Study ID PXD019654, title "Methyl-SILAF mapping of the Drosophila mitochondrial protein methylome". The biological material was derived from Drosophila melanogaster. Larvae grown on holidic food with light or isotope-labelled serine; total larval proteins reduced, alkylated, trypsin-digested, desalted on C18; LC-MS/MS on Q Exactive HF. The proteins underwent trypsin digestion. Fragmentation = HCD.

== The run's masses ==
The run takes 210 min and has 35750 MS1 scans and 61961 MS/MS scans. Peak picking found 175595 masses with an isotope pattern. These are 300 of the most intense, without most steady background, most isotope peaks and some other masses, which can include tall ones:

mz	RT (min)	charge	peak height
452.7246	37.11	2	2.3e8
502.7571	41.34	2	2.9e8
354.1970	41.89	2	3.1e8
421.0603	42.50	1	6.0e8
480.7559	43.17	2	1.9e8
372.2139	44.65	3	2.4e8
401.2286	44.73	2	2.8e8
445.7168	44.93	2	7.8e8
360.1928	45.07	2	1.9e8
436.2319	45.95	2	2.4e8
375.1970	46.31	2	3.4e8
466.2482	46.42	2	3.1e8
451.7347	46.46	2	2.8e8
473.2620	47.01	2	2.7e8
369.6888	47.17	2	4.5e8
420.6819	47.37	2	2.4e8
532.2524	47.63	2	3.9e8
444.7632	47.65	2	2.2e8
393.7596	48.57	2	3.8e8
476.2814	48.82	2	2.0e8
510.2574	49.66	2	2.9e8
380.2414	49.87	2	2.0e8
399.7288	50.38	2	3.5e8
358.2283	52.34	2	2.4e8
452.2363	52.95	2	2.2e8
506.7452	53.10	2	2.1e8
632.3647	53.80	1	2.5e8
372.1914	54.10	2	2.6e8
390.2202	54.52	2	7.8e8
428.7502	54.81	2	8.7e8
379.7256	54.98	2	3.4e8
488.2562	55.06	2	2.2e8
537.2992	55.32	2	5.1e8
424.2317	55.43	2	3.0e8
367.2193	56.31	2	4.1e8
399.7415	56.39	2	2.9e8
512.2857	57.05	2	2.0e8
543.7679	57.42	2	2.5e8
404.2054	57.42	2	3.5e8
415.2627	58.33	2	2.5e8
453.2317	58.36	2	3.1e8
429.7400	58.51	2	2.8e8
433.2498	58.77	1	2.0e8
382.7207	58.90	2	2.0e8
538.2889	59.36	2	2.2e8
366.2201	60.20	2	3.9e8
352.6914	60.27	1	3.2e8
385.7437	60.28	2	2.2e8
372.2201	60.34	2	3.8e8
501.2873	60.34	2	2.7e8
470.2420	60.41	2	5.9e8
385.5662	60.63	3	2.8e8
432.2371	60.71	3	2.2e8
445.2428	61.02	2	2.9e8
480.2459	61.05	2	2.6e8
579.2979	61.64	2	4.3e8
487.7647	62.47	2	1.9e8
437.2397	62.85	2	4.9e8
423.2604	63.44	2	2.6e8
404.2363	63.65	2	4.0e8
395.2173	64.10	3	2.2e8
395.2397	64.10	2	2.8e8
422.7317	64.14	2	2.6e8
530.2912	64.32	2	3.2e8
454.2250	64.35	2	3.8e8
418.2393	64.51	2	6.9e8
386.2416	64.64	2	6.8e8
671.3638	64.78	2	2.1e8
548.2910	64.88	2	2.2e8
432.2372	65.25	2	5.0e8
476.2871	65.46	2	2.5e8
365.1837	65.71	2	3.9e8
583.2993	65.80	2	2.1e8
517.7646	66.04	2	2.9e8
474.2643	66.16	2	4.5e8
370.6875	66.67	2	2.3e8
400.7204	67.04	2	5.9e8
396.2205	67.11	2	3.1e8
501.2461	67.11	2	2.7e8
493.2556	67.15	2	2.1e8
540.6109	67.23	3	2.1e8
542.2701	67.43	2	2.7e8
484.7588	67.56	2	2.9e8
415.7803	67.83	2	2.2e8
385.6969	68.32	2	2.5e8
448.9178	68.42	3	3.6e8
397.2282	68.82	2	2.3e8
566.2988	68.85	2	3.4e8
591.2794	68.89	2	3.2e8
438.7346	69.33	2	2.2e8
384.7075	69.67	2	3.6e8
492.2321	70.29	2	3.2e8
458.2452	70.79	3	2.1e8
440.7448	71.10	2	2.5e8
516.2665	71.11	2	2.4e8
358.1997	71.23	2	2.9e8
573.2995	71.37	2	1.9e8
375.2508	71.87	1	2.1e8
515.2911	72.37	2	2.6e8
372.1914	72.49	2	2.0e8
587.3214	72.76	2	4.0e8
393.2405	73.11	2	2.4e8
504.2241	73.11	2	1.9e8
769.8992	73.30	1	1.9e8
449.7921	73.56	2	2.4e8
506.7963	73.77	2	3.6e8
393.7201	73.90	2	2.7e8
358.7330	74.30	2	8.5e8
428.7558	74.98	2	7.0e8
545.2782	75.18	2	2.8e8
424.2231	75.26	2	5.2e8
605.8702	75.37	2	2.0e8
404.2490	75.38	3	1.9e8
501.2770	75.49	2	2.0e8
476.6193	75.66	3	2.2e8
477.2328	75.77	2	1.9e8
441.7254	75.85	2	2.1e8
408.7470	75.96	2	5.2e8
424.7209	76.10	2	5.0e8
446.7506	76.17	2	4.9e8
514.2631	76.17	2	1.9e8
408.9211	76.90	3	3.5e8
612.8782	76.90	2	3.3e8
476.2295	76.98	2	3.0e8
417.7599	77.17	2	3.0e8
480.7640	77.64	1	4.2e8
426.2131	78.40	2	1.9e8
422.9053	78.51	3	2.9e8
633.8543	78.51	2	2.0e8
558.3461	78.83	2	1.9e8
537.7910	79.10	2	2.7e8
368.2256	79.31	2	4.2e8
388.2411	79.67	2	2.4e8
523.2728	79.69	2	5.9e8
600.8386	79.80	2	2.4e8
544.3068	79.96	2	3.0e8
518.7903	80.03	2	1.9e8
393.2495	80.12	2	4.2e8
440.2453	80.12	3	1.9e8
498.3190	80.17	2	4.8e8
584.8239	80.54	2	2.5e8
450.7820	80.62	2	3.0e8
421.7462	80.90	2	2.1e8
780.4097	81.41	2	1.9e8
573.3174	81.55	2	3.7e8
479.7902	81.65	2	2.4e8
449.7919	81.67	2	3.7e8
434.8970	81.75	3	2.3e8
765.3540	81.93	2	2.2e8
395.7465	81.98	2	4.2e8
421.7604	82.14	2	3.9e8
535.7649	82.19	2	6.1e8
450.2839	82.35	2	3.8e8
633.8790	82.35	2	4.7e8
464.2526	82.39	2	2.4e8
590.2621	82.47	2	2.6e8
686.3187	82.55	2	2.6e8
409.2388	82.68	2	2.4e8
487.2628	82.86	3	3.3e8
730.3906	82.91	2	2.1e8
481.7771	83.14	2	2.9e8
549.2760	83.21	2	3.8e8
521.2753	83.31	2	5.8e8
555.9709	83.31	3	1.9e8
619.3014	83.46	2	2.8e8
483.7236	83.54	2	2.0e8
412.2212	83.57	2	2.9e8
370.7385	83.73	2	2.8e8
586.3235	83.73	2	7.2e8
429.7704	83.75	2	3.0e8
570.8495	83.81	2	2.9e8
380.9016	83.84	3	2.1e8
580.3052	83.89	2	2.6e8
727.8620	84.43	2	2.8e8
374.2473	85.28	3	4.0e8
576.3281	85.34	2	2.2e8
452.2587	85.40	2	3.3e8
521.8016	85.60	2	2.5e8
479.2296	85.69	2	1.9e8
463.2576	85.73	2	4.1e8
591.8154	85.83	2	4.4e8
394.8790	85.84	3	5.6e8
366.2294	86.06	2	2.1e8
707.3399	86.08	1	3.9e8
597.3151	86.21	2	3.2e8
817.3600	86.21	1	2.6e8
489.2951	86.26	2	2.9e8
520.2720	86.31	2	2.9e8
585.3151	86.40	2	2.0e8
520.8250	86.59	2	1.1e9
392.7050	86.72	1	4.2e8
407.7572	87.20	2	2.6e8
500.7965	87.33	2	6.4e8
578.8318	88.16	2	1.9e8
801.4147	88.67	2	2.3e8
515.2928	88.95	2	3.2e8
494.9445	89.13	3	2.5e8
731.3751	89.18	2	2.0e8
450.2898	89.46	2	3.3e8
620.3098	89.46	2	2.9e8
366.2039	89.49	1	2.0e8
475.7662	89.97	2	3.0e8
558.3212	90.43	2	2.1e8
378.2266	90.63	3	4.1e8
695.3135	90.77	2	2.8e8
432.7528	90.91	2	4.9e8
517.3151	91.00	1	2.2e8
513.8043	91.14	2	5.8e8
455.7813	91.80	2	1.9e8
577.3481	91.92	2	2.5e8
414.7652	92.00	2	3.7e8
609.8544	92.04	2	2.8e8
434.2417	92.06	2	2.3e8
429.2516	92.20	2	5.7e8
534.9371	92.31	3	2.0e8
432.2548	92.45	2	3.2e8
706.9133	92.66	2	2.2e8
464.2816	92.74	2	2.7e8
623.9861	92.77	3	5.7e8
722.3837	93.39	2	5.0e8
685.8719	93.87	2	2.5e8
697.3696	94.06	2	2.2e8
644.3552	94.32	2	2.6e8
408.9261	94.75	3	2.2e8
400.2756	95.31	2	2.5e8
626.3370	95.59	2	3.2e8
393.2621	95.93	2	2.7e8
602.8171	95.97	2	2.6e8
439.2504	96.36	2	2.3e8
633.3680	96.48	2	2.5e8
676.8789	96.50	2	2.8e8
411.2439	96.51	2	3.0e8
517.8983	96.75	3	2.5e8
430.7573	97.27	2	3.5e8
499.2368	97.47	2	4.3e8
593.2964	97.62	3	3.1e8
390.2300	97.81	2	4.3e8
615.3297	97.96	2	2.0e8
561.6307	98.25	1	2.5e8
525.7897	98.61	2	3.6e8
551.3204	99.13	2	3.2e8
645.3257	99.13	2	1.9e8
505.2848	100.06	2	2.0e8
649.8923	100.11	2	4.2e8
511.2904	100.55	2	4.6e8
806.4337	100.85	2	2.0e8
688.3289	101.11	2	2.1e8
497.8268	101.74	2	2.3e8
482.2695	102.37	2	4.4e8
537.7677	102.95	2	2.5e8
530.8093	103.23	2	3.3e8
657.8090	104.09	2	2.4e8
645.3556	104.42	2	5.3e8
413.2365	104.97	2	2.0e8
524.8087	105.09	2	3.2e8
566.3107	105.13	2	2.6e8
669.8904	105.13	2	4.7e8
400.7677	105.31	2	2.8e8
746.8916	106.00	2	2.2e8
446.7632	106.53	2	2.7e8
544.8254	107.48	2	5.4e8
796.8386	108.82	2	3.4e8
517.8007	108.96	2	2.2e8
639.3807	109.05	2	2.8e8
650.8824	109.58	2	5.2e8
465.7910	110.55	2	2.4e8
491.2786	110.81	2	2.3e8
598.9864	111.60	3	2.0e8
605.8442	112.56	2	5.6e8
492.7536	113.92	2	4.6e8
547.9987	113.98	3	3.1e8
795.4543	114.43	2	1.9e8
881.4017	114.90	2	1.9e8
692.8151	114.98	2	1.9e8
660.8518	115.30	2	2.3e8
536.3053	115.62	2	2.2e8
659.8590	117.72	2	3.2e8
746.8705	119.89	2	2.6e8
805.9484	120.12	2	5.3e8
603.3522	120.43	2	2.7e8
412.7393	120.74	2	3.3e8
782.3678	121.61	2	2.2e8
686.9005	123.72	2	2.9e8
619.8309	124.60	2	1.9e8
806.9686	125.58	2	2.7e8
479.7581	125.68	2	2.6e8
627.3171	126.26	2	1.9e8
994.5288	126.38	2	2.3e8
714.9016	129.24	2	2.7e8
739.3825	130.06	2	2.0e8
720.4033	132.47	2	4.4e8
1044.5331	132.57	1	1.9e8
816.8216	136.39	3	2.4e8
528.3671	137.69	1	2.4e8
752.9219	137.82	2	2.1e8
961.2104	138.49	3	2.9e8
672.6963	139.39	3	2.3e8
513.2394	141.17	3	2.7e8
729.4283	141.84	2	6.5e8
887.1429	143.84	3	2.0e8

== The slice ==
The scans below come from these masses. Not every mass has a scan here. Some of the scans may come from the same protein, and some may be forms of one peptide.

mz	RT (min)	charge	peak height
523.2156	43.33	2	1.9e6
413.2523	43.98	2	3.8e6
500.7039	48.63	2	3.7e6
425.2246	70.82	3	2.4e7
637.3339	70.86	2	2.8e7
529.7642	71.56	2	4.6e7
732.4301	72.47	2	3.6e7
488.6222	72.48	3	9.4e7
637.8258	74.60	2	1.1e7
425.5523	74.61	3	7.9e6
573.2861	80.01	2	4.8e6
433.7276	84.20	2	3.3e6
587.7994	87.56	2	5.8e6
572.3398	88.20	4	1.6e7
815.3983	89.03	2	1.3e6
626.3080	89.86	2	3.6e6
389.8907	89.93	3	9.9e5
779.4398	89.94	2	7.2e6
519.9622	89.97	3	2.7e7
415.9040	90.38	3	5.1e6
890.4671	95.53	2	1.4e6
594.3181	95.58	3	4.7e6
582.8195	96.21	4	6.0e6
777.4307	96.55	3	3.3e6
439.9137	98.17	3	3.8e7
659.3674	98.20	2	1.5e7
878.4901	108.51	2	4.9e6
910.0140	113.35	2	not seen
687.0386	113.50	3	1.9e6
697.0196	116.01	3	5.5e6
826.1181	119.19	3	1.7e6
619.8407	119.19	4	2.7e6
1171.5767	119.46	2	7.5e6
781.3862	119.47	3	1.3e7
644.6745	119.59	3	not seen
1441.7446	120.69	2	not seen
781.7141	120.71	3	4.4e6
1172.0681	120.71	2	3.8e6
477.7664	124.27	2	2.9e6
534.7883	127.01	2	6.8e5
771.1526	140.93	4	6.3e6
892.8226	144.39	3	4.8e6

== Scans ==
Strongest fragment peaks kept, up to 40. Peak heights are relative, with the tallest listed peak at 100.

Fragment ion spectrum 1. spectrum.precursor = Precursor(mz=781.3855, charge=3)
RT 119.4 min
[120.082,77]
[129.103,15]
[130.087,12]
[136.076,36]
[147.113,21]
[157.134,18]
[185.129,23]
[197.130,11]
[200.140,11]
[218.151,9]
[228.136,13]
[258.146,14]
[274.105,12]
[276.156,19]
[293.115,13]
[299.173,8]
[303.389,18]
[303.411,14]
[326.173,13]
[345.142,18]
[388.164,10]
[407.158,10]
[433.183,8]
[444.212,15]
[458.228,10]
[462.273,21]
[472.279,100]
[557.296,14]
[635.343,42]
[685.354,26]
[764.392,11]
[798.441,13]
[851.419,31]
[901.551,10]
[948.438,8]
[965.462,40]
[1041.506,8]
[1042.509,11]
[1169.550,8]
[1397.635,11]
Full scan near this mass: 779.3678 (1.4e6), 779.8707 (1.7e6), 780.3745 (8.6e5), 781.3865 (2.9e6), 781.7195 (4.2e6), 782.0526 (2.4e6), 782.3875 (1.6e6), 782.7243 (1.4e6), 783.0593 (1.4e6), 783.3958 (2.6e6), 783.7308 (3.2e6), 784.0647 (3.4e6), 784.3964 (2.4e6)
Best hit: IASDAVQIFGGNGFNSEYPVEK
Match confidence: 99%
Protein: Medium-chain specific acyl-CoA dehydrogenase, mitochondrial (Mcad, Q9VSA3)
Fragment ions:
472.279 y4
120.082 imm F
635.343 y5
965.462 y8
136.076 imm Y
851.419 y7
685.354 b7
185.129 b2
147.113 y1
276.156 y2
157.134 a2
345.142 internal ASDA
129.103 y1-H2O
557.296 b6
258.146 y2-H2O
798.441 b8
326.173 internal PVE
228.136 internal VQ
293.115 internal EY
274.105 internal ASD
130.087 y1-NH3
764.392 y6
200.140 internal VQ-CO
197.130 internal PV
1397.635 y13
458.228 b5
299.173 internal AVQ
948.438 y8-NH3
1169.550 y10
433.183 internal NGFN

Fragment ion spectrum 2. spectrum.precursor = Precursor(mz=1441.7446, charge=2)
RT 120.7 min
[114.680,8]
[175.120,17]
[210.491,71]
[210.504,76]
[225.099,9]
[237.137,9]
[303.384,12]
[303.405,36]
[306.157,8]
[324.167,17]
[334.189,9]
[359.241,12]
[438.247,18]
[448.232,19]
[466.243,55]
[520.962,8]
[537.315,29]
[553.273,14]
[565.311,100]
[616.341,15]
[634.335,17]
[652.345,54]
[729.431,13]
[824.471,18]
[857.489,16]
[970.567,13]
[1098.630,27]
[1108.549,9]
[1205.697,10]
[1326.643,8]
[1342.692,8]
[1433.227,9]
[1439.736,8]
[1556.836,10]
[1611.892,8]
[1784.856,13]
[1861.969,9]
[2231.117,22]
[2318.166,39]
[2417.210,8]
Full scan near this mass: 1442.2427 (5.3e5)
Best hit: AAVSHVSPNGTSFALTEDQLQLQELAR
Match confidence: 99%
Protein: Medium-chain specific acyl-CoA dehydrogenase, mitochondrial (Mcad, Q9VSA3)
Fragment ions:
565.311 b6
466.243 b5
652.345 b7
2318.166 y21
537.315 a6
1098.630 y9
2231.117 y20
448.232 b5-H2O
438.247 a5
175.120 y1
634.335 b7-H2O
324.167 internal VSH
857.489 y7
616.341 y5
729.431 y6
1784.856 b18
970.567 y8
359.241 y3
1556.836 y13
225.099 internal SH
1861.969 y16
1108.549 b12
237.137 internal HV
1433.227 prec-NH3++
1342.692 y11
1439.736 b15
1326.643 b14
2417.210 y22
306.157 internal VSH-H2O

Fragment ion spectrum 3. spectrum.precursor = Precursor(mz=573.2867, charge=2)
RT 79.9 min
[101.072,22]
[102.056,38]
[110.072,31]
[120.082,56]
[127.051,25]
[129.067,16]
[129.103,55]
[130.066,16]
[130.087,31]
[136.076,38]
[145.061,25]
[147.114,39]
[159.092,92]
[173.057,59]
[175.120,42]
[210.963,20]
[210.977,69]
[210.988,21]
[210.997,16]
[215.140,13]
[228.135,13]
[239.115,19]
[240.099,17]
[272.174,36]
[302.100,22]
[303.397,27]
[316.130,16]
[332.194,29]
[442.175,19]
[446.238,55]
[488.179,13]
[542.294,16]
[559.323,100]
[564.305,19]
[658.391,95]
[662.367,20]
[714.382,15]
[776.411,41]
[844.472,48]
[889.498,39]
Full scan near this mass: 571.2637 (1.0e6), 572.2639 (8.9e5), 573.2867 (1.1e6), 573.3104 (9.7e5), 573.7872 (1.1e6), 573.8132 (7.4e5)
Best hit: GDEWVINGQK
Match confidence: 99%
Protein: Medium-chain specific acyl-CoA dehydrogenase, mitochondrial (Mcad, Q9VSA3)
Fragment ions:
559.323 y5
658.391 y6
159.092 imm W
173.057 b2
446.238 y4
129.103 y1-H2O
844.472 y7
147.114 y1
102.056 imm E
130.087 y1-NH3
332.194 y3
145.061 a2
101.072 imm Q
302.100 b3
316.130 internal EW
542.294 y5-NH3
228.135 internal IN
488.179 b4

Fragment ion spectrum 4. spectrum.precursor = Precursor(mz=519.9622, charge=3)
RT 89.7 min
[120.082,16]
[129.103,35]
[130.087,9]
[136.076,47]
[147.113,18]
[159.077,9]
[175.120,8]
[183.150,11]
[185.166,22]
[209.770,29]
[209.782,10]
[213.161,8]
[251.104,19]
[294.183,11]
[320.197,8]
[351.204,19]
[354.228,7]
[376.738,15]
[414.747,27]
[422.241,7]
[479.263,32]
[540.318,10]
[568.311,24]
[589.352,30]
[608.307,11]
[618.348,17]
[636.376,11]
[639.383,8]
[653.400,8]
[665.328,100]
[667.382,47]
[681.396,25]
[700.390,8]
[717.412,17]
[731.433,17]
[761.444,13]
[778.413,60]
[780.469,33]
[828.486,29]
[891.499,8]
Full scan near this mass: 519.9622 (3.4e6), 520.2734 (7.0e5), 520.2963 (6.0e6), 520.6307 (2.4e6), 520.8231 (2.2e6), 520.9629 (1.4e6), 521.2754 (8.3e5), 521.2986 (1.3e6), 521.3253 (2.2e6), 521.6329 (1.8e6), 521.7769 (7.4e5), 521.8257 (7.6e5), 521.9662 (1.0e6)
Best hit: VPKENVLIGEGAGFK
Match confidence: 99%
Protein: Medium-chain specific acyl-CoA dehydrogenase, mitochondrial (Mcad, Q9VSA3)
Fragment ions:
665.328 y7
778.413 y8
667.382 b6
129.103 y1-H2O
780.469 b7
479.263 y5
681.396 internal PKENVL
568.311 b5
185.166 internal VL-CO
351.204 y3
147.113 y1
120.082 imm F
294.183 y2
608.307 y6
540.318 a5
130.087 y1-NH3
891.499 y9
213.161 internal VL
639.383 a6
422.241 y4

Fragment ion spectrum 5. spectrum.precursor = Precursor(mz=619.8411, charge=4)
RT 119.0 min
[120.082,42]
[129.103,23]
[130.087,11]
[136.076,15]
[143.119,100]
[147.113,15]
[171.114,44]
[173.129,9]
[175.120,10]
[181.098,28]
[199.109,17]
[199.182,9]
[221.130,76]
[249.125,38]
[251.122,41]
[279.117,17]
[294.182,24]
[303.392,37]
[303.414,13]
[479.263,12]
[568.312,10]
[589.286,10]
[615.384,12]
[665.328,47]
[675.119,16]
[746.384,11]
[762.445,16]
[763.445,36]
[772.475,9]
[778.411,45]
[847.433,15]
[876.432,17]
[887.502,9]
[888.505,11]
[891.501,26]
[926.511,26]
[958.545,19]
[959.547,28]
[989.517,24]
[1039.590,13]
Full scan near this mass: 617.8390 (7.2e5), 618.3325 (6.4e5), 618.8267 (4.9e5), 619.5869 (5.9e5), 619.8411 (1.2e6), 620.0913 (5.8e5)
Best hit: GITFEDVRVPKENVLIGEGAGFK isolated at M+1
Match confidence: 90%
Protein: Medium-chain specific acyl-CoA dehydrogenase, mitochondrial (Mcad, Q9VSA3)
Fragment ions:
143.119 a2
665.328 y7
778.411 y8
171.114 b2
120.082 imm F
891.501 y9
294.182 y2
129.103 y1-H2O
147.113 y1
479.263 y5
130.087 y1-NH3
568.312 internal PKENV

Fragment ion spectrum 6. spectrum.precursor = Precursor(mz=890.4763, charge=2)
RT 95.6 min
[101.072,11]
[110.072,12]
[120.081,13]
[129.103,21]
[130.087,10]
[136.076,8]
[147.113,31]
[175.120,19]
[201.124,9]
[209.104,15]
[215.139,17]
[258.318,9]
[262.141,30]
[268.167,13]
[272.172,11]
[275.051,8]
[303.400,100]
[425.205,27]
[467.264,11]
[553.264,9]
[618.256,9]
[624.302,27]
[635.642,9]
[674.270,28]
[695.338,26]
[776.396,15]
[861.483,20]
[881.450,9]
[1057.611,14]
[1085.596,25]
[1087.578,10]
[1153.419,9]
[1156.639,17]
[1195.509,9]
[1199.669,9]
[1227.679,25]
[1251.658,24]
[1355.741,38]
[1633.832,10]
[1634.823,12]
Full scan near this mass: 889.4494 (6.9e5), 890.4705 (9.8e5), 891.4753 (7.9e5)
Best hit: FTREEIIPVAAQYDK
Match confidence: 99%
Protein: Medium-chain specific acyl-CoA dehydrogenase, mitochondrial (Mcad, Q9VSA3)
Fragment ions:
1355.741 b12
147.113 y1
262.141 y2
425.205 y3
624.302 y5
695.338 y6
1085.596 b9
1227.679 b11
129.103 y1-H2O
1156.639 b10
776.396 b6
1057.611 a9
268.167 internal PVA
120.081 imm F
1634.823 b14 M+1
101.072 imm Q
467.264 internal PVAAQ
1633.832 b14
130.087 y1-NH3
553.264 y4
136.076 imm Y

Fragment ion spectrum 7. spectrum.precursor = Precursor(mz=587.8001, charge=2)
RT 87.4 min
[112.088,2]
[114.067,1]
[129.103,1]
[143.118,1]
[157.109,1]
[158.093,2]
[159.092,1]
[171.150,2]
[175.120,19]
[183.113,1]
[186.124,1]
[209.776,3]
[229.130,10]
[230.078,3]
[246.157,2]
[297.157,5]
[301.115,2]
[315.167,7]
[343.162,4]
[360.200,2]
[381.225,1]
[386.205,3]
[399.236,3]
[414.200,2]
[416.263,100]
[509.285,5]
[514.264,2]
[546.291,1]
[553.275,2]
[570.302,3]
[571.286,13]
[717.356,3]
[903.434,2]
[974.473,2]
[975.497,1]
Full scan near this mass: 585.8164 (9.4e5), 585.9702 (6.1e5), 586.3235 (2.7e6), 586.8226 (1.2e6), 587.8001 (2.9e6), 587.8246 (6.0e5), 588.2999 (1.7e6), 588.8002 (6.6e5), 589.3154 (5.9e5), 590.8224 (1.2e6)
Best hit: LSAWEIDQGR
Match confidence: 99%
Protein: Medium-chain specific acyl-CoA dehydrogenase, mitochondrial (Mcad, Q9VSA3)
Fragment ions:
175.120 y1
571.286 y5-NH3
570.302 y5-H2O
717.356 y6
414.200 internal IDQG
158.093 y1-NH3
112.088 imm R-NH3
360.200 y3
974.473 y8
903.434 y7
301.115 internal DQG
159.092 imm W
157.109 y1-H2O
183.113 b2-H2O

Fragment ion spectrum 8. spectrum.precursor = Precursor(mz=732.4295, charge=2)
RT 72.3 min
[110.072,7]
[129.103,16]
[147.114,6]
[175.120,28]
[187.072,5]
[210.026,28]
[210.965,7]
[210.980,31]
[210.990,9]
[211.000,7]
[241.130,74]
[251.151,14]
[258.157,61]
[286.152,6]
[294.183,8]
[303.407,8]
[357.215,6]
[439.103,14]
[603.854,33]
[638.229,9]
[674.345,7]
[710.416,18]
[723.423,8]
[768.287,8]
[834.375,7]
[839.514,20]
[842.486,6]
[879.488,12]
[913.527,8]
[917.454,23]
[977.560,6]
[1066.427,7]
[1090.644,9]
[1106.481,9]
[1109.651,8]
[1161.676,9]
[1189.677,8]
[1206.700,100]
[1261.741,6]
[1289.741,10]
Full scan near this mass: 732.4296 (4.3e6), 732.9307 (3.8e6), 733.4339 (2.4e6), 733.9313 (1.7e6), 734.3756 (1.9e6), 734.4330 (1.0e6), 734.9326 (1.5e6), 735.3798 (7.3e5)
Best hit: TRPPVAAGAVGLAQR
Match confidence: 99%
Protein: Medium-chain specific acyl-CoA dehydrogenase, mitochondrial (Mcad, Q9VSA3)
Fragment ions:
1206.700 y13
241.130 b2-NH3
258.157 b2
603.854 y13++
175.120 y1
1289.741 b14
1090.644 b12
1161.676 b13
1109.651 y12
1189.677 y13-NH3
913.527 y10
723.423 prec-H2O++
294.183 internal PPV
977.560 b11
1261.741 a14
842.486 y9
286.152 y2-NH3

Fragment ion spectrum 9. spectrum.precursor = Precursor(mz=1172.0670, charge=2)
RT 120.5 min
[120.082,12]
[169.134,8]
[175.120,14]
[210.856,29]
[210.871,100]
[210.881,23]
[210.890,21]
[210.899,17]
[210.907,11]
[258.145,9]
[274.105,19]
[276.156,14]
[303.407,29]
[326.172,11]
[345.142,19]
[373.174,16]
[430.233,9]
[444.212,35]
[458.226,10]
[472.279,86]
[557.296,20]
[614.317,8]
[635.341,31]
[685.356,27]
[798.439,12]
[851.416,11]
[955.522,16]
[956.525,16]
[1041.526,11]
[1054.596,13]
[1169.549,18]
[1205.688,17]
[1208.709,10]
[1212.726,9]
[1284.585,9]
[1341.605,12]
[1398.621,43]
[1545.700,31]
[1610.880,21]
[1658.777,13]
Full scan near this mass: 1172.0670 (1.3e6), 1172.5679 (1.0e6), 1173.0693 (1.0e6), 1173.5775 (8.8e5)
Compared with scan 1, the neutral mass is about 0.98 Da heavier. Recurring here: that scan's b6, b7, b8, y2, y4, y5, y7 and y10. Shifted by that mass: scan 1's y13 to 1398.621.
Best hit: IASDAVQIFGGN(deam)GFNSEYPVEK
Match confidence: 98%
Protein: Medium-chain specific acyl-CoA dehydrogenase, mitochondrial (Mcad, Q9VSA3)
Fragment ions:
472.279 y4
1398.621 y13
1545.700 y14
635.341 y5
685.356 b7
557.296 b6
274.105 internal ASD
345.142 internal ASDA
1169.549 y10
373.174 internal SDAV
276.156 y2
1658.777 y15
798.439 b8
1341.605 y12
120.082 imm F
851.416 y7
326.172 internal PVE
458.226 b5
1284.585 y11
430.233 a5
258.145 y2-H2O

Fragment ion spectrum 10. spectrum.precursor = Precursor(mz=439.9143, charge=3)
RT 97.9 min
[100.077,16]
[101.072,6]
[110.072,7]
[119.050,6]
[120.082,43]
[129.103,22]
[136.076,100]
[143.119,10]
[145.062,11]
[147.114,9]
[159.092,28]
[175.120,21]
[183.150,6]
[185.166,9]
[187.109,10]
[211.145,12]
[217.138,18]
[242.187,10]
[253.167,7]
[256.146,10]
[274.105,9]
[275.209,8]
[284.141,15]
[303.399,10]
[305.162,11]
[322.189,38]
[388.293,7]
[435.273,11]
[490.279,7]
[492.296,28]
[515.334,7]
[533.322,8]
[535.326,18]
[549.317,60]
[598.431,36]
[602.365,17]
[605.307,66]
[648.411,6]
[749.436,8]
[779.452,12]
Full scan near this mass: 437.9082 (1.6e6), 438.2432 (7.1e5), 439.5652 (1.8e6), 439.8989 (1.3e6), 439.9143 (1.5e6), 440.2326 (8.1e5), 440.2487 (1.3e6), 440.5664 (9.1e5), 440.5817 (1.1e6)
Best hit: SGEYPWPIIKK
Match confidence: 99%
Protein: Medium-chain specific acyl-CoA dehydrogenase, mitochondrial (Mcad, Q9VSA3)
Fragment ions:
136.076 imm Y
598.431 y5
159.092 imm W
129.103 y1-H2O
145.062 b2
147.114 y1
274.105 b3
275.209 y2
388.293 y3
Apparently also in the isolation window: LRGYDYGGIFR (3+), giving y1 175.120, y2 322.189, y3 435.273, b4 490.279, y4 492.296, y5 549.317, b5 605.307

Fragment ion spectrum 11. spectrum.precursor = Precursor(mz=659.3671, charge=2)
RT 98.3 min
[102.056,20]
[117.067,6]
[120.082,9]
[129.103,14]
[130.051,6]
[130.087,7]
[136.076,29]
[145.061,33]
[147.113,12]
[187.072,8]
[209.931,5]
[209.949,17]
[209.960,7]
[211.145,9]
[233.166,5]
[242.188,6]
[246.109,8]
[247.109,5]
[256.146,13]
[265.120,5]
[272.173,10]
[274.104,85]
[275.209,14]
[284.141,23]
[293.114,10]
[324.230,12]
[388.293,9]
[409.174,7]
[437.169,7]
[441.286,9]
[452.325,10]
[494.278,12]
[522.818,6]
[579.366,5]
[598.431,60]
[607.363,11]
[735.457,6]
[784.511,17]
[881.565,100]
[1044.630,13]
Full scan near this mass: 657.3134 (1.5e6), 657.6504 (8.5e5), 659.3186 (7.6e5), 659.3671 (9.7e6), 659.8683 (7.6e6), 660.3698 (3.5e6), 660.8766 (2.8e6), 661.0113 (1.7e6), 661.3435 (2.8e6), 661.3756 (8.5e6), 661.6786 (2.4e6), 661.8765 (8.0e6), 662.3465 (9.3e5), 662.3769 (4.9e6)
Same neutral mass as scan 10, in a different charge state and at about the same time. The peaks in common include that scan's b2, b3, y1, y2, y3 and y5.
Best hit: SGEYPWPIIKK
Match confidence: 99%
Protein: Medium-chain specific acyl-CoA dehydrogenase, mitochondrial (Mcad, Q9VSA3)
Fragment ions:
881.565 y7
274.104 b3
598.431 y5
145.061 b2
136.076 imm Y
284.141 internal PW
102.056 imm E
784.511 y6
129.103 y1-H2O
275.209 y2
1044.630 y8
256.146 internal PW-CO
147.113 y1
324.230 internal PII
494.278 internal PWPI
607.363 internal PWPII
452.325 internal PIIK
293.114 internal EY
441.286 y7++
211.145 internal PI
388.293 y3
246.109 a3
187.072 internal GE
437.169 b4
130.087 y1-NH3
409.174 a4
735.457 internal PWPIIK
522.818 y8++
242.188 internal IK
117.067 a2
265.120 internal EY-CO

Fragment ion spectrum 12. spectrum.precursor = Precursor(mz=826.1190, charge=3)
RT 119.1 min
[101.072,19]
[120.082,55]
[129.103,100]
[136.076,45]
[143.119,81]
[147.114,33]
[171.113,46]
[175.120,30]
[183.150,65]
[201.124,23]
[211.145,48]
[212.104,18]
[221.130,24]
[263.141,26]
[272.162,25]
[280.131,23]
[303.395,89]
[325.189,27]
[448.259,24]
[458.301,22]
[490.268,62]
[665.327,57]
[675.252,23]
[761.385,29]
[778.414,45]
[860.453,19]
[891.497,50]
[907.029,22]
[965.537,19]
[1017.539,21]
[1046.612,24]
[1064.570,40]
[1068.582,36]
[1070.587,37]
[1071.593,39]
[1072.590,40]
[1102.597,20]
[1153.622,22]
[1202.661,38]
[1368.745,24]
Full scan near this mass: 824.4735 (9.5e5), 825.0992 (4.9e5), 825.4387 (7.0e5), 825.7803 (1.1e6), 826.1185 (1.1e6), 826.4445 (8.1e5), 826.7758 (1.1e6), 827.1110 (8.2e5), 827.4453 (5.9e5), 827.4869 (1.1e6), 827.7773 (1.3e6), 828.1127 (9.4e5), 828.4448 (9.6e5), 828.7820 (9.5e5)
Best hit: GITFEDVRVPKENVLIGEGAGFK isolated at M+1
Match confidence: 90%
Protein: Medium-chain specific acyl-CoA dehydrogenase, mitochondrial (Mcad, Q9VSA3)
Fragment ions:
129.103 y1-H2O
143.119 a2
665.327 y7
120.082 imm F
891.497 y9
171.113 b2
778.414 y8
147.114 y1
761.385 y8-NH3
272.162 b3
907.029 y17++
1017.539 b9
1102.597 y20++

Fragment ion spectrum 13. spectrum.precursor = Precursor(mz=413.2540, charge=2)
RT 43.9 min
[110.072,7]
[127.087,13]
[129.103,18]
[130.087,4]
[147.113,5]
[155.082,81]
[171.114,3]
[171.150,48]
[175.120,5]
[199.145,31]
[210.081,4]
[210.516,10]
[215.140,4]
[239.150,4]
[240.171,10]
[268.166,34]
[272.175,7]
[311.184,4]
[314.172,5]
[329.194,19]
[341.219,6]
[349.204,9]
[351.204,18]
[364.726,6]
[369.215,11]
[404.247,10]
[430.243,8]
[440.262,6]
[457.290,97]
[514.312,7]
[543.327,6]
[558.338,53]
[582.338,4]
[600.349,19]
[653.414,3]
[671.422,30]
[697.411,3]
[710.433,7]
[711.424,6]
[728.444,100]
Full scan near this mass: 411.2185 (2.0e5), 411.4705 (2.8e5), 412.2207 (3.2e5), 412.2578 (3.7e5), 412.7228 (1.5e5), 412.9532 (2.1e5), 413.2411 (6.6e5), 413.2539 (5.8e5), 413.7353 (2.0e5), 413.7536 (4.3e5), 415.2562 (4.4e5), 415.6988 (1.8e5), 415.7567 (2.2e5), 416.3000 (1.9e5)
Best hit: PGLTPGRK
Match confidence: 99%
Protein: Medium-chain specific acyl-CoA dehydrogenase, mitochondrial (Mcad, Q9VSA3)
Fragment ions:
728.444 y7
457.290 y4
155.082 b2
558.338 y5
268.166 b3
671.422 y6
351.204 b4-H2O
129.103 y1-H2O
127.087 a2
369.215 b4
240.171 a3
404.247 prec-H2O++
710.433 y7-H2O
364.726 y7++
440.262 y4-NH3
341.219 a4
711.424 y7-NH3
147.113 y1
215.140 internal LT
311.184 internal PGR
130.087 y1-NH3
171.114 internal GL
653.414 y6-H2O

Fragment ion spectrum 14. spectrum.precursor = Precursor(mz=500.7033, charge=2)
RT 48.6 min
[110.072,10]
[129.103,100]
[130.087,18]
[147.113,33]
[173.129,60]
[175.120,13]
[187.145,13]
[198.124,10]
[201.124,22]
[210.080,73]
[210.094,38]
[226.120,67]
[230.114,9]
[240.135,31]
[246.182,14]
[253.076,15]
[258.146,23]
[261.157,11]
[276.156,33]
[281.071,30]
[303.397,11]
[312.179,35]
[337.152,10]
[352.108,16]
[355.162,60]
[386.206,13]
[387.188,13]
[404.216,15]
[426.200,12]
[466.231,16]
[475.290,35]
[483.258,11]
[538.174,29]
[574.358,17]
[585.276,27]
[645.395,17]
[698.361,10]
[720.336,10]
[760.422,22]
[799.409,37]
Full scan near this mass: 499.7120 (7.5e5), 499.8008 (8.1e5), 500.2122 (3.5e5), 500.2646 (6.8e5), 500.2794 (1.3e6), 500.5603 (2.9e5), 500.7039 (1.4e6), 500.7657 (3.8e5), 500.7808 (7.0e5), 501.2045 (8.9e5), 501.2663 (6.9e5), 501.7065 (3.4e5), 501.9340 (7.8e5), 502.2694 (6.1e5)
Best hit: C(pyrocam)HAADMANK
Match confidence: 75%
Protein: Medium-chain specific acyl-CoA dehydrogenase, mitochondrial (Mcad, Q9VSA3), if the peptide is right
Fragment ions:
129.103 y1-H2O
147.113 y1
281.071 b2
538.174 b5
130.087 y1-NH3
352.108 b3
253.076 a2
261.157 y2
110.072 imm H
720.336 y7

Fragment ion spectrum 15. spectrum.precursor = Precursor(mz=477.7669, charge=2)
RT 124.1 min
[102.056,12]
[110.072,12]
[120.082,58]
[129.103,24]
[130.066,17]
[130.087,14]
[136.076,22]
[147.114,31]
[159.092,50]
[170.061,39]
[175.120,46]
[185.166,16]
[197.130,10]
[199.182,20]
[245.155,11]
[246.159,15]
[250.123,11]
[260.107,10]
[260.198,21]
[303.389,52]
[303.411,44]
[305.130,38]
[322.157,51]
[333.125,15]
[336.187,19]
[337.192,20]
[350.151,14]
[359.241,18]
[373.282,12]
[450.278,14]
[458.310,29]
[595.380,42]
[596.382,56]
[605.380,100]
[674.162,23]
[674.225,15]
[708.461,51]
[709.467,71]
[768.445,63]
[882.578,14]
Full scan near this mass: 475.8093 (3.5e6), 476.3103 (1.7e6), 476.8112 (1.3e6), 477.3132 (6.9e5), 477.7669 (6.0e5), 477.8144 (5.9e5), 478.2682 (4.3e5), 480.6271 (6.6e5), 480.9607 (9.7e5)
Best hit: WYFVLAR
Match confidence: 99%
Protein: Medium-chain specific acyl-CoA dehydrogenase, mitochondrial (Mcad, Q9VSA3)
Fragment ions:
605.380 y5
768.445 y6
120.082 imm F
322.157 a2
159.092 imm W
175.120 y1
458.310 y4
136.076 imm Y
359.241 y3
246.159 y2
350.151 b2

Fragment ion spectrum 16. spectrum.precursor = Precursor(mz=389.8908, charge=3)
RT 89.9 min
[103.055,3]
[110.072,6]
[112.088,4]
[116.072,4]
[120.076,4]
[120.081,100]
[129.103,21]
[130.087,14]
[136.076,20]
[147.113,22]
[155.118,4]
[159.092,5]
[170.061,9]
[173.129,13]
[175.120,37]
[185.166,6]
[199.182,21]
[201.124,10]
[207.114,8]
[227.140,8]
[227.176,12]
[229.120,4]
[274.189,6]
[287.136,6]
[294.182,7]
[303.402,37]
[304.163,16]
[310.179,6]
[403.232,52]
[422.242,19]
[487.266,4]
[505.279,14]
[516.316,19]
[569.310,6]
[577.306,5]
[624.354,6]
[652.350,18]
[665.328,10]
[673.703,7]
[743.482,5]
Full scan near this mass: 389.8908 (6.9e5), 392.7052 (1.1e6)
Best hit: KAFTGFIVER
Match confidence: 99%
Protein: Medium-chain specific acyl-CoA dehydrogenase, mitochondrial (Mcad, Q9VSA3)
Fragment ions:
120.081 imm F
403.232 y3
175.120 y1
516.316 y4
652.350 b6
304.163 y2
505.279 b5
201.124 internal VE-CO
287.136 y2-NH3
624.354 a6
112.088 imm R-NH3
487.266 b5-H2O
229.120 internal VE

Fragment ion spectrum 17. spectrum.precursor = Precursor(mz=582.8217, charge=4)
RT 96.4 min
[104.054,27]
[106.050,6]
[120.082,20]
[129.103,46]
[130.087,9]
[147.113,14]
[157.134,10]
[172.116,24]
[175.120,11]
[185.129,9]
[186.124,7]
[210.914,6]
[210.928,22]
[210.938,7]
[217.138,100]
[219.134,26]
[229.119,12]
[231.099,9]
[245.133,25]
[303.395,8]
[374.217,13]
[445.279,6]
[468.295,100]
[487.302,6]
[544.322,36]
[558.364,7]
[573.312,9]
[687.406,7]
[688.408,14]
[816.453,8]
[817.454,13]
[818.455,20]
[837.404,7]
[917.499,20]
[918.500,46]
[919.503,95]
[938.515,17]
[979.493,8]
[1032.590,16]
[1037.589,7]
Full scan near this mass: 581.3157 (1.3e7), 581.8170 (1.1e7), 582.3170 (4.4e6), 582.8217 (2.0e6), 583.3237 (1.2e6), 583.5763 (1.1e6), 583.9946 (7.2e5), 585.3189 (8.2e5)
Best hit: IAMGTFDKTR(cit)PPVAAGAVGLAQR
Match confidence: 30%
Alternative assignments: IAMGTFDKTRPPVAAGAVGLAQR isolated at M+1 (5%)
Protein: Medium-chain specific acyl-CoA dehydrogenase, mitochondrial (Mcad, Q9VSA3), if the peptide is right
Fragment ions under the best match:
919.503 y18-NH3++
544.322 y5
104.054 imm M
120.082 imm F
374.217 y3
175.120 y1
157.134 a2
185.129 b2
487.302 y4

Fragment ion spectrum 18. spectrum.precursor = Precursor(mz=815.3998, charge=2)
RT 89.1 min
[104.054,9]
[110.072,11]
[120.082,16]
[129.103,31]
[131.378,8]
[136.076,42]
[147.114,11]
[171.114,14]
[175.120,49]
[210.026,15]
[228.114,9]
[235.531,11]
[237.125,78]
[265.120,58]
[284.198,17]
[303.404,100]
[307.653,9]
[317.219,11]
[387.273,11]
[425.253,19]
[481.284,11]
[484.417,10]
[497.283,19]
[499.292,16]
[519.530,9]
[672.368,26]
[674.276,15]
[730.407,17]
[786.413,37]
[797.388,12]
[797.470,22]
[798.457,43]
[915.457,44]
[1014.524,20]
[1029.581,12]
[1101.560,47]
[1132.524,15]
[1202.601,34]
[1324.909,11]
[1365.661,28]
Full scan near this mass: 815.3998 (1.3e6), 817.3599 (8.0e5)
Best hit: TYYTSVENPSEALR
Match confidence: 90%
Protein: V-type proton ATPase subunit S1 (VhaAC45, Q7JR49)
Fragment ions:
237.125 a2
265.120 b2
175.120 y1
1101.560 y10
915.457 y8
136.076 imm Y
786.413 y7
1202.601 y11
1365.661 y12
672.368 y6
1014.524 y9

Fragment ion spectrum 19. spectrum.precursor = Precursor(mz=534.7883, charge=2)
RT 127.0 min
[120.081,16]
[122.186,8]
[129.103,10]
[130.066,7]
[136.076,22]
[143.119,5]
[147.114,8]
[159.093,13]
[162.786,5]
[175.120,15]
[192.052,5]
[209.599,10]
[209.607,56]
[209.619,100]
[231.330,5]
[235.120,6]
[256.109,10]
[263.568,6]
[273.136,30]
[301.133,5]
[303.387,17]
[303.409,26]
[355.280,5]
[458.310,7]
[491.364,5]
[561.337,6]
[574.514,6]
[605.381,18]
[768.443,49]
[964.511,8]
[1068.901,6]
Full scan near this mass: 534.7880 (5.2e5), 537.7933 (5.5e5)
Against scan 15, the neutral mass is about 114.04 Da heavier. Shared peaks include scan 15's y1, y4, y5 and y6.
Best hit: NWYFVLAR
Match confidence: 98%
Protein: Medium-chain specific acyl-CoA dehydrogenase, mitochondrial (Mcad, Q9VSA3)
Fragment ions:
768.443 y6
273.136 a2
136.076 imm Y
605.381 y5
120.081 imm F
175.120 y1
159.093 imm W
458.310 y4
301.133 b2

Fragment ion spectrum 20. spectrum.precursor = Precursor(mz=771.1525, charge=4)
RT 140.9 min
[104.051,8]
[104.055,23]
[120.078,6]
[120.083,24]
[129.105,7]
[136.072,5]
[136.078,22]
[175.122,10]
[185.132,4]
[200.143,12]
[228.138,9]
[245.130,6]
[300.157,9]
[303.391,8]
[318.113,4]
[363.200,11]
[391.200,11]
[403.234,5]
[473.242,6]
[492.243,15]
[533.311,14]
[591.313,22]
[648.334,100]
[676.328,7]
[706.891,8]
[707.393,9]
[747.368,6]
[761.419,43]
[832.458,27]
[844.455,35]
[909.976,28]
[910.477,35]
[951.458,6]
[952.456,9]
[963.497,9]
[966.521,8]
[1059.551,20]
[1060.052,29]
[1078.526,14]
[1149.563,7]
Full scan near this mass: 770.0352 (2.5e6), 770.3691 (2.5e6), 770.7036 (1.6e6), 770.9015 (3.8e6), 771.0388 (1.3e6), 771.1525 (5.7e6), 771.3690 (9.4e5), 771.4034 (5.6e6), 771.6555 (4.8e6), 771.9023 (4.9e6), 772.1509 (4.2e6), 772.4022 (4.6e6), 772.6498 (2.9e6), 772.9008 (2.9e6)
Best hit: KTFGVPIAYHQAVQFMLADMAIGVETSR isolated at M+1
Match confidence: 99%
Protein: Medium-chain specific acyl-CoA dehydrogenase, mitochondrial (Mcad, Q9VSA3)
Fragment ions:
648.334 y6
761.419 y7
844.455 b15++
910.477 b16++ M+1
1060.052 b19++ M+1
909.976 b16++
832.458 y8
120.083 imm F
591.313 y5
136.078 imm Y
1059.551 b19++
492.243 y4
1078.526 y10
533.311 b5
363.200 y3
175.122 y1
300.157 internal LAD
963.497 y9
707.393 b13++ M+1
706.891 b13++
966.521 b17++
1149.563 y11
473.242 y9-H2O++
318.113 internal ADM

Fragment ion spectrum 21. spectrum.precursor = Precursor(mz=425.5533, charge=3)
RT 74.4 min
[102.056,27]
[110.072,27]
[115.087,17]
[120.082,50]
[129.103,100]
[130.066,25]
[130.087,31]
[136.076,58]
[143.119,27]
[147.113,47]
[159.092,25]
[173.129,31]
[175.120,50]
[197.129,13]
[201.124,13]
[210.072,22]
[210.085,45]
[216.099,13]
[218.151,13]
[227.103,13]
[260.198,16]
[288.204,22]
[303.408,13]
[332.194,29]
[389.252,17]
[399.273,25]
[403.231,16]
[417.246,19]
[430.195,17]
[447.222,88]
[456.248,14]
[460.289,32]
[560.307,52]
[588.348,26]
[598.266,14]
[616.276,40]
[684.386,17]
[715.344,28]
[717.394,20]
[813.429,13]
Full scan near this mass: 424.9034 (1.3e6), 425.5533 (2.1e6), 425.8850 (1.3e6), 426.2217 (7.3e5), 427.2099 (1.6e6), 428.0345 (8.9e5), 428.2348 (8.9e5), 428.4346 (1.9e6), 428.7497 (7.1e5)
Best hit: KGDEWVIN(deam)GQK
Match confidence: 99%
Protein: Medium-chain specific acyl-CoA dehydrogenase, mitochondrial (Mcad, Q9VSA3)
Fragment ions:
129.103 y1-H2O
447.222 y4
560.307 y5
147.113 y1
616.276 b5
130.087 y1-NH3
332.194 y3
715.344 b6
102.056 imm E
159.092 imm W
430.195 b4
598.266 b5-H2O

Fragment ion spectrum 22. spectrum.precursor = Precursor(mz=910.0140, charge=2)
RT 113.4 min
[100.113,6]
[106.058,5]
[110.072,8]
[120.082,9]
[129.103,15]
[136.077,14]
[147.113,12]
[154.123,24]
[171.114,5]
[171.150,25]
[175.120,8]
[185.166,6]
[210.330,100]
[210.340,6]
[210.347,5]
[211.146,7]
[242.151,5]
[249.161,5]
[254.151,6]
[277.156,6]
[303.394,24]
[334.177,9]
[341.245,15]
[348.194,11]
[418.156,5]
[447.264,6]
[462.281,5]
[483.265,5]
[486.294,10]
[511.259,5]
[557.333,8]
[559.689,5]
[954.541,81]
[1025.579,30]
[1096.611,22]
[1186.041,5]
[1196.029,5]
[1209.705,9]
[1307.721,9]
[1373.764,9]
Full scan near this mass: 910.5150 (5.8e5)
Best hit: VAYLYLAAPSTAPVVQR
Match confidence: 99%
Protein: V-type proton ATPase subunit S1 (VhaAC45, Q7JR49)
Fragment ions:
954.541 y9
1025.579 y10
1096.611 y11
136.077 imm Y
348.194 internal AYL
334.177 b3
1209.705 y12
175.120 y1
447.264 b4
511.259 internal AYLY
171.114 b2

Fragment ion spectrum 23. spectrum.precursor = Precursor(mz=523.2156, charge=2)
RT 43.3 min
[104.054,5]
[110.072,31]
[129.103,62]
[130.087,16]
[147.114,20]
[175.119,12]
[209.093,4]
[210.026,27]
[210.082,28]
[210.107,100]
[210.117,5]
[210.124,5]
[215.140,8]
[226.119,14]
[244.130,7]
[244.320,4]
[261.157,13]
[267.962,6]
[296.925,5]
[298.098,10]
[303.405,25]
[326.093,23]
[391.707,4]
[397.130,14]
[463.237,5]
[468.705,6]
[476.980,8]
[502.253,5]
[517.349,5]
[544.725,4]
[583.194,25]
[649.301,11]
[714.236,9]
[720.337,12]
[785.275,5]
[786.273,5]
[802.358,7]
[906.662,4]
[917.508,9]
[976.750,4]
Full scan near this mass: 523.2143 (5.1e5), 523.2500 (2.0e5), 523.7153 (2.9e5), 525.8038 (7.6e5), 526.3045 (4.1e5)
Best hit: (fo)-C(cam)HAADMANK
Match confidence: 90%
Protein: Medium-chain specific acyl-CoA dehydrogenase, mitochondrial (Mcad, Q9VSA3)
Fragment ions:
129.103 y1-H2O
110.072 imm H
583.194 b5
326.093 b2
147.114 y1
130.087 y1-NH3
397.130 b3
261.157 y2
720.337 y7
649.301 y6
298.098 a2
714.236 b6
244.130 y2-NH3
463.237 y4
785.275 b7
104.054 imm M

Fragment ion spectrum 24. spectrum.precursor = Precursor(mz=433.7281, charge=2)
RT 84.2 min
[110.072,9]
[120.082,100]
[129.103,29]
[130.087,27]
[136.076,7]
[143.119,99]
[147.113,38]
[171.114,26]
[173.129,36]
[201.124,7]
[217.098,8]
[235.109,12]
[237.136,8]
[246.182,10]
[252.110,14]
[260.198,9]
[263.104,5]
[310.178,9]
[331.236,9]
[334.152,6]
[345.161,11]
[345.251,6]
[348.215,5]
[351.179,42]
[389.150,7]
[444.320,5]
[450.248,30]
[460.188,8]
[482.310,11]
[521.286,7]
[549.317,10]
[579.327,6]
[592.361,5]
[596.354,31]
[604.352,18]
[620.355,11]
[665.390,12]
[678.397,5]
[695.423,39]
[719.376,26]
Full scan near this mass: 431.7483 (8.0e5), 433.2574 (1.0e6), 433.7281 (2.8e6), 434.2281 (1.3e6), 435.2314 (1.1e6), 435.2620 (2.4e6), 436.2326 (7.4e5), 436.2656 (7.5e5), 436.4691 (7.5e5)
Best hit: FDC(cam)LALK
Match confidence: 99%
Protein: GEO12560p1 (BcDNA:RE57454, Q8MT42)
Fragment ions:
120.082 imm F
147.113 y1
129.103 y1-H2O
130.087 y1-NH3
719.376 y6
604.352 y5
235.109 a2
345.161 internal C(cam)LA
331.236 y3
260.198 y2
460.188 internal DC(cam)LA
389.150 internal DC(cam)L
444.320 y4
263.104 b2

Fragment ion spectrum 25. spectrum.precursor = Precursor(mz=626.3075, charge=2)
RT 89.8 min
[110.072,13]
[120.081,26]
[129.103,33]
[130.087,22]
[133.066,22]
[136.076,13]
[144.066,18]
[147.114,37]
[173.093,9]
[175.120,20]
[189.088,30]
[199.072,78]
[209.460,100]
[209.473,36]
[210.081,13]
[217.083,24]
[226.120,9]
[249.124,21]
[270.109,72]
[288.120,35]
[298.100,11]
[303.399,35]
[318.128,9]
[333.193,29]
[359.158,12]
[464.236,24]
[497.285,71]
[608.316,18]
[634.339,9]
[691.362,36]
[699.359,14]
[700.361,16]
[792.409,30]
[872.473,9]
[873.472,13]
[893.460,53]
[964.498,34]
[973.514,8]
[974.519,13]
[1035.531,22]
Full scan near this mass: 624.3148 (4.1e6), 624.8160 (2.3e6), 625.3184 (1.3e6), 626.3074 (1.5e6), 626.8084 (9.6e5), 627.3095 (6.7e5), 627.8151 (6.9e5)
Best hit: DTAATTGGIMWK
Match confidence: 99%
Protein: V-type proton ATPase subunit S1 (VhaAC45, Q7JR49)
Fragment ions:
199.072 b2-H2O
270.109 b3-H2O
893.460 y8
147.114 y1
691.362 y6
288.120 b3
964.498 y9
129.103 y1-H2O
792.409 y7
189.088 a2
333.193 y2
464.236 y3
217.083 b2
1035.531 y10
130.087 y1-NH3
359.158 b4
173.093 internal TA
318.128 internal MW
634.339 y5

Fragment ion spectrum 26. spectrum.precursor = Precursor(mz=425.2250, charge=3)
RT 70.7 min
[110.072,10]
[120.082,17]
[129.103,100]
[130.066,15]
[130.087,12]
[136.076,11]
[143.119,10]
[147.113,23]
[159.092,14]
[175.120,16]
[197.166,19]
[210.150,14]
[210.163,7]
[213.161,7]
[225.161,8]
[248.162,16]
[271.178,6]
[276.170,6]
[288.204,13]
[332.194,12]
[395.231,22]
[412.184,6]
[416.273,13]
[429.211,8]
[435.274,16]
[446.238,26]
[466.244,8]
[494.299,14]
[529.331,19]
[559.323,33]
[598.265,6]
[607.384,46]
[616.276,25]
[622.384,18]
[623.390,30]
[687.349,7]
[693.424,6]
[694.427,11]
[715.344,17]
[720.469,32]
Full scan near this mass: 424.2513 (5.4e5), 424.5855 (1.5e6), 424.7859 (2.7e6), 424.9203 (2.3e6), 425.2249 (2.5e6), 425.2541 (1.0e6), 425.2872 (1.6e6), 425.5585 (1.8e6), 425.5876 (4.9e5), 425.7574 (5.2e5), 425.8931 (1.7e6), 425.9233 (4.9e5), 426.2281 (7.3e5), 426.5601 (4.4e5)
Relative to scan 21, the neutral mass is about 0.98 Da lighter. The peaks in common include that scan's b5, b6, y1 and y3. Moved by the same mass: that scan's y4 to 446.238, y5 to 559.323.
Best hit: KGDEWVINGQK
Match confidence: 99%
Protein: Medium-chain specific acyl-CoA dehydrogenase, mitochondrial (Mcad, Q9VSA3)
Fragment ions:
129.103 y1-H2O
559.323 y5
446.238 y4
616.276 b5
147.113 y1
715.344 b6
159.092 imm W
130.087 y1-NH3
332.194 y3
429.211 y4-NH3
687.349 a6
598.265 b5-H2O
412.184 b4-H2O

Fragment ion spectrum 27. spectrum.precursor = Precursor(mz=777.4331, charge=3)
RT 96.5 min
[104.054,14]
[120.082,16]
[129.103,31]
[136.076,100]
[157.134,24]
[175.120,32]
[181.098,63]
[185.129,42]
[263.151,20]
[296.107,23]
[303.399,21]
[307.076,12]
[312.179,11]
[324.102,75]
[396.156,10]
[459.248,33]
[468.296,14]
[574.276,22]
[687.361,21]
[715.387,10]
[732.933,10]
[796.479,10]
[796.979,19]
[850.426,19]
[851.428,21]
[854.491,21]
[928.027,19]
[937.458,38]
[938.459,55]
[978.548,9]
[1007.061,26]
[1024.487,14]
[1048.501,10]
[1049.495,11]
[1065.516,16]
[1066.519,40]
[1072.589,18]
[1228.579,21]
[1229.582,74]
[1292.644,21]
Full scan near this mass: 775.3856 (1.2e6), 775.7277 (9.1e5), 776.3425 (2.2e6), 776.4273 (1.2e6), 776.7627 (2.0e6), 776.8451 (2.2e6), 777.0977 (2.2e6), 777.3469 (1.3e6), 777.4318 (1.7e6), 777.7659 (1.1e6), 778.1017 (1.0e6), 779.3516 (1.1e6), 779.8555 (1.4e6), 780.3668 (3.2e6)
Best hit: IAMGTFDKTRPPVAAGAVGLAQ(deam)R isolated at M+2
Match confidence: 20%
Alternative assignments: IAMGTFDKTRPPVAAGAVGLAQR isolated at M+3 (5%)
Protein: Medium-chain specific acyl-CoA dehydrogenase, mitochondrial (Mcad, Q9VSA3), if the peptide is right
Fragment ions under the best match:
185.129 b2
175.120 y1
1007.061 y20++
157.134 a2
854.491 y17++
928.027 y18++
796.979 y16++
1072.589 y21++
120.082 imm F
104.054 imm M
732.933 y15++
715.387 y21+++
978.548 y19++

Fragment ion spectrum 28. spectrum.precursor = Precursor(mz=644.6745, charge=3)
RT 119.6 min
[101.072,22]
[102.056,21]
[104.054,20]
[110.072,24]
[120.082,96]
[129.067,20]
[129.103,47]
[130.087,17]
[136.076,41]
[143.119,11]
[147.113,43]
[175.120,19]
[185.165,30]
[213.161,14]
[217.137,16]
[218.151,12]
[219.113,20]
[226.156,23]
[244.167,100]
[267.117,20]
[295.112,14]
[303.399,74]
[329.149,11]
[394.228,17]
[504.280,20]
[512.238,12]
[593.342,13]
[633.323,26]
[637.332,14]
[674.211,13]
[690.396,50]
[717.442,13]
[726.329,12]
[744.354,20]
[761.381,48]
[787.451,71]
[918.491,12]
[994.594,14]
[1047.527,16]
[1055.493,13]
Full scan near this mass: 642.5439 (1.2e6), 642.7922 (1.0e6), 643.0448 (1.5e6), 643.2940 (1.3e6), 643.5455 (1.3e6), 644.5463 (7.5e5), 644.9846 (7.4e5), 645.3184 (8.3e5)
Best hit: LVTEAEQIEMPPVTFAR isolated at M+1
Match confidence: 90%
Protein: GEO09602p1 (BcDNA:RH34302, Q9VDL5)
Fragment ions:
120.082 imm F
787.451 y7
690.396 y6
185.165 a2
101.072 imm Q
102.056 imm E
104.054 imm M
175.120 y1
394.228 y7++
1047.527 y9
213.161 b2
593.342 y5
918.491 y8
329.149 internal AEQ

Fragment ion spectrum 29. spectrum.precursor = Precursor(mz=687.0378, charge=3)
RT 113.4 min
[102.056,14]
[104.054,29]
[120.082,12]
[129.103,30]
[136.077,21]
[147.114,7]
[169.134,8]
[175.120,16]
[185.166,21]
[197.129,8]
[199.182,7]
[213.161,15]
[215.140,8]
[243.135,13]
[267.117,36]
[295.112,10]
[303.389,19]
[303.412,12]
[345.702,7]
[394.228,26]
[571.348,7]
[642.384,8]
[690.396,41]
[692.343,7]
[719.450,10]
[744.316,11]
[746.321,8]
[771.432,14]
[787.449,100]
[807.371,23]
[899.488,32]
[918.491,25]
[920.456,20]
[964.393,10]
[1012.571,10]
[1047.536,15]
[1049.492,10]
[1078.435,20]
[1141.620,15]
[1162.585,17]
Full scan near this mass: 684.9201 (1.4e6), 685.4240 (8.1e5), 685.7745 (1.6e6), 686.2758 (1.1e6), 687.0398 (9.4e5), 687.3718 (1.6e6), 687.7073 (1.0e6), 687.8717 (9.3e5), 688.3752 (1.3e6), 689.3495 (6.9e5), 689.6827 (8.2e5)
Best hit: KLVTEAEQIEMPPVTFAR
Match confidence: 99%
Protein: GEO09602p1 (BcDNA:RH34302, Q9VDL5)
Fragment ions:
787.449 y7
690.396 y6
899.488 b8
104.054 imm M
394.228 y7++
918.491 y8
185.166 internal LV-CO
175.120 y1
213.161 internal LV
1141.620 b10
1047.536 y9
102.056 imm E
771.432 b7
243.135 internal IE
120.082 imm F
1012.571 b9
169.134 internal PV-CO
642.384 b6
197.129 internal PV
215.140 internal IE-CO
571.348 b5
345.702 y6++

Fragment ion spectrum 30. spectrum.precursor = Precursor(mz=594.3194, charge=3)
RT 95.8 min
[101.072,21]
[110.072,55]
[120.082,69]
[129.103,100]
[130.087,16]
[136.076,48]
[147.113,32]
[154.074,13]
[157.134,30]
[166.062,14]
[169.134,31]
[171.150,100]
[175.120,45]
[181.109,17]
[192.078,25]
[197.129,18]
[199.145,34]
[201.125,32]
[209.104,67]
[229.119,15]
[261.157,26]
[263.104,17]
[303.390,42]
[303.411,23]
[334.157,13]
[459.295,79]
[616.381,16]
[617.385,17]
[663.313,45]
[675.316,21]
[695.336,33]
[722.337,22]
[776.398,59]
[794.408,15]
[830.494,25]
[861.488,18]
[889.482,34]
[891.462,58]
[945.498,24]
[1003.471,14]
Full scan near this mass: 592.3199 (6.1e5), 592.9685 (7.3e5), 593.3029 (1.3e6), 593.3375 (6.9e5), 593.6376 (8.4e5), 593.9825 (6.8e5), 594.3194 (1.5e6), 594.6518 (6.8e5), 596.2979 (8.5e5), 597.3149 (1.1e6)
Best hit: FTREEIIPVAAQYDK isolated at M+1
Match confidence: 90%
Protein: Medium-chain specific acyl-CoA dehydrogenase, mitochondrial (Mcad, Q9VSA3)
Fragment ions:
129.103 y1-H2O
120.082 imm F
776.398 b6
891.462 y8
136.076 imm Y
663.313 b5
889.482 b7
695.336 y6
147.113 y1
101.072 imm Q
861.488 a7
130.087 y1-NH3
794.408 y7

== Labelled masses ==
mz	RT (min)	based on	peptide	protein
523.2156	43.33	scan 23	(fo)-C(cam)HAADMANK	Mcad
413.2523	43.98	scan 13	PGLTPGRK	Mcad
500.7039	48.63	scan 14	C(pyrocam)HAADMANK (uncertain)	Mcad, if the peptide is right
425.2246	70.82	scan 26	KGDEWVINGQK	Mcad
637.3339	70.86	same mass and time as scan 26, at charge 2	KGDEWVINGQK	Mcad
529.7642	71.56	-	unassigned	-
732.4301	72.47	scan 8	TRPPVAAGAVGLAQR	Mcad
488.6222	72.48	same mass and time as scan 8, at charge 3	TRPPVAAGAVGLAQR	Mcad
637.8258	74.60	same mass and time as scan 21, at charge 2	KGDEWVIN(deam)GQK	Mcad
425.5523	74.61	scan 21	KGDEWVIN(deam)GQK	Mcad
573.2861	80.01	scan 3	GDEWVINGQK	Mcad
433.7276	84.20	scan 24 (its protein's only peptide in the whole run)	FDC(cam)LALK	GEO12560p1 (Q8MT42) (rests on one peptide)
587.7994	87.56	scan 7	LSAWEIDQGR	Mcad
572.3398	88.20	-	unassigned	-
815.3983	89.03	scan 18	TYYTSVENPSEALR	VhaAC45
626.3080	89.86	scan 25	DTAATTGGIMWK	VhaAC45
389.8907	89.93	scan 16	KAFTGFIVER	Mcad
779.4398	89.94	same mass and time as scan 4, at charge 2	VPKENVLIGEGAGFK	Mcad
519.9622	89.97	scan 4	VPKENVLIGEGAGFK	Mcad
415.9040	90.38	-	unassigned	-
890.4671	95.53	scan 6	FTREEIIPVAAQYDK	Mcad
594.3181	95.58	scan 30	FTREEIIPVAAQYDK isolated at M+1	Mcad
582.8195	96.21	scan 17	IAMGTFDKTR(cit)PPVAAGAVGLAQR (only a guess)	Mcad, if the peptide is right
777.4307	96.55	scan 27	IAMGTFDKTRPPVAAGAVGLAQ(deam)R isolated at M+2 (only a guess)	Mcad, if the peptide is right
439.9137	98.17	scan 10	SGEYPWPIIKK	Mcad
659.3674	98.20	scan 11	SGEYPWPIIKK	Mcad
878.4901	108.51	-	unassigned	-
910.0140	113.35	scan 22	VAYLYLAAPSTAPVVQR	VhaAC45
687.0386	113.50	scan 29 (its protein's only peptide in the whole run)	KLVTEAEQIEMPPVTFAR	GEO09602p1 (Q9VDL5) (rests on one peptide)
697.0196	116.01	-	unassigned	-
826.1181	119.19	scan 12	GITFEDVRVPKENVLIGEGAGFK isolated at M+1	Mcad
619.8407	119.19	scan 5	GITFEDVRVPKENVLIGEGAGFK isolated at M+1	Mcad
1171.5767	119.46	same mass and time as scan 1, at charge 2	IASDAVQIFGGNGFNSEYPVEK	Mcad
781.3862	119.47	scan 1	IASDAVQIFGGNGFNSEYPVEK	Mcad
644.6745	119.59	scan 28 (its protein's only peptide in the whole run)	LVTEAEQIEMPPVTFAR isolated at M+1	GEO09602p1 (Q9VDL5) (rests on one peptide)
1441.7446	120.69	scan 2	AAVSHVSPNGTSFALTEDQLQLQELAR	Mcad
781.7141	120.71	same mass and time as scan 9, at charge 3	IASDAVQIFGGN(deam)GFNSEYPVEK	Mcad
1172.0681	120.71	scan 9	IASDAVQIFGGN(deam)GFNSEYPVEK	Mcad
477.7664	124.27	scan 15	WYFVLAR	Mcad
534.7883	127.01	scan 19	NWYFVLAR	Mcad
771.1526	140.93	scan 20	KTFGVPIAYHQAVQFMLADMAIGVETSR isolated at M+1	Mcad
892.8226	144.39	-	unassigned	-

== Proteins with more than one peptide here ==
- Scans 1, 2, 3, 4, 5, 6, 7, 8, 9, 10, 11, 12, 13, 15, 16, 19, 20, 21, 23, 26 and 30: 16 peptides of Medium-chain specific acyl-CoA dehydrogenase, mitochondrial (Mcad, Q9VSA3). These scans cover residues 23-49, 51-76, 175-185, 195-202, 213-222, 225-232, 245-267, 276-290, 303-330, 335-344 and 355-385 of its 419 residues. Scans 14, 17 and 27 may belong here too.
- Scans 18, 22 and 25: 3 peptides of V-type proton ATPase subunit S1 (VhaAC45, Q7JR49). These scans cover residues 90-103, 165-181 and 186-197 of its 379 residues.
- Scans 28 and 29: 2 peptides of GEO09602p1 (BcDNA:RH34302, Q9VDL5). These scans cover residues 36-53 of its 67 residues.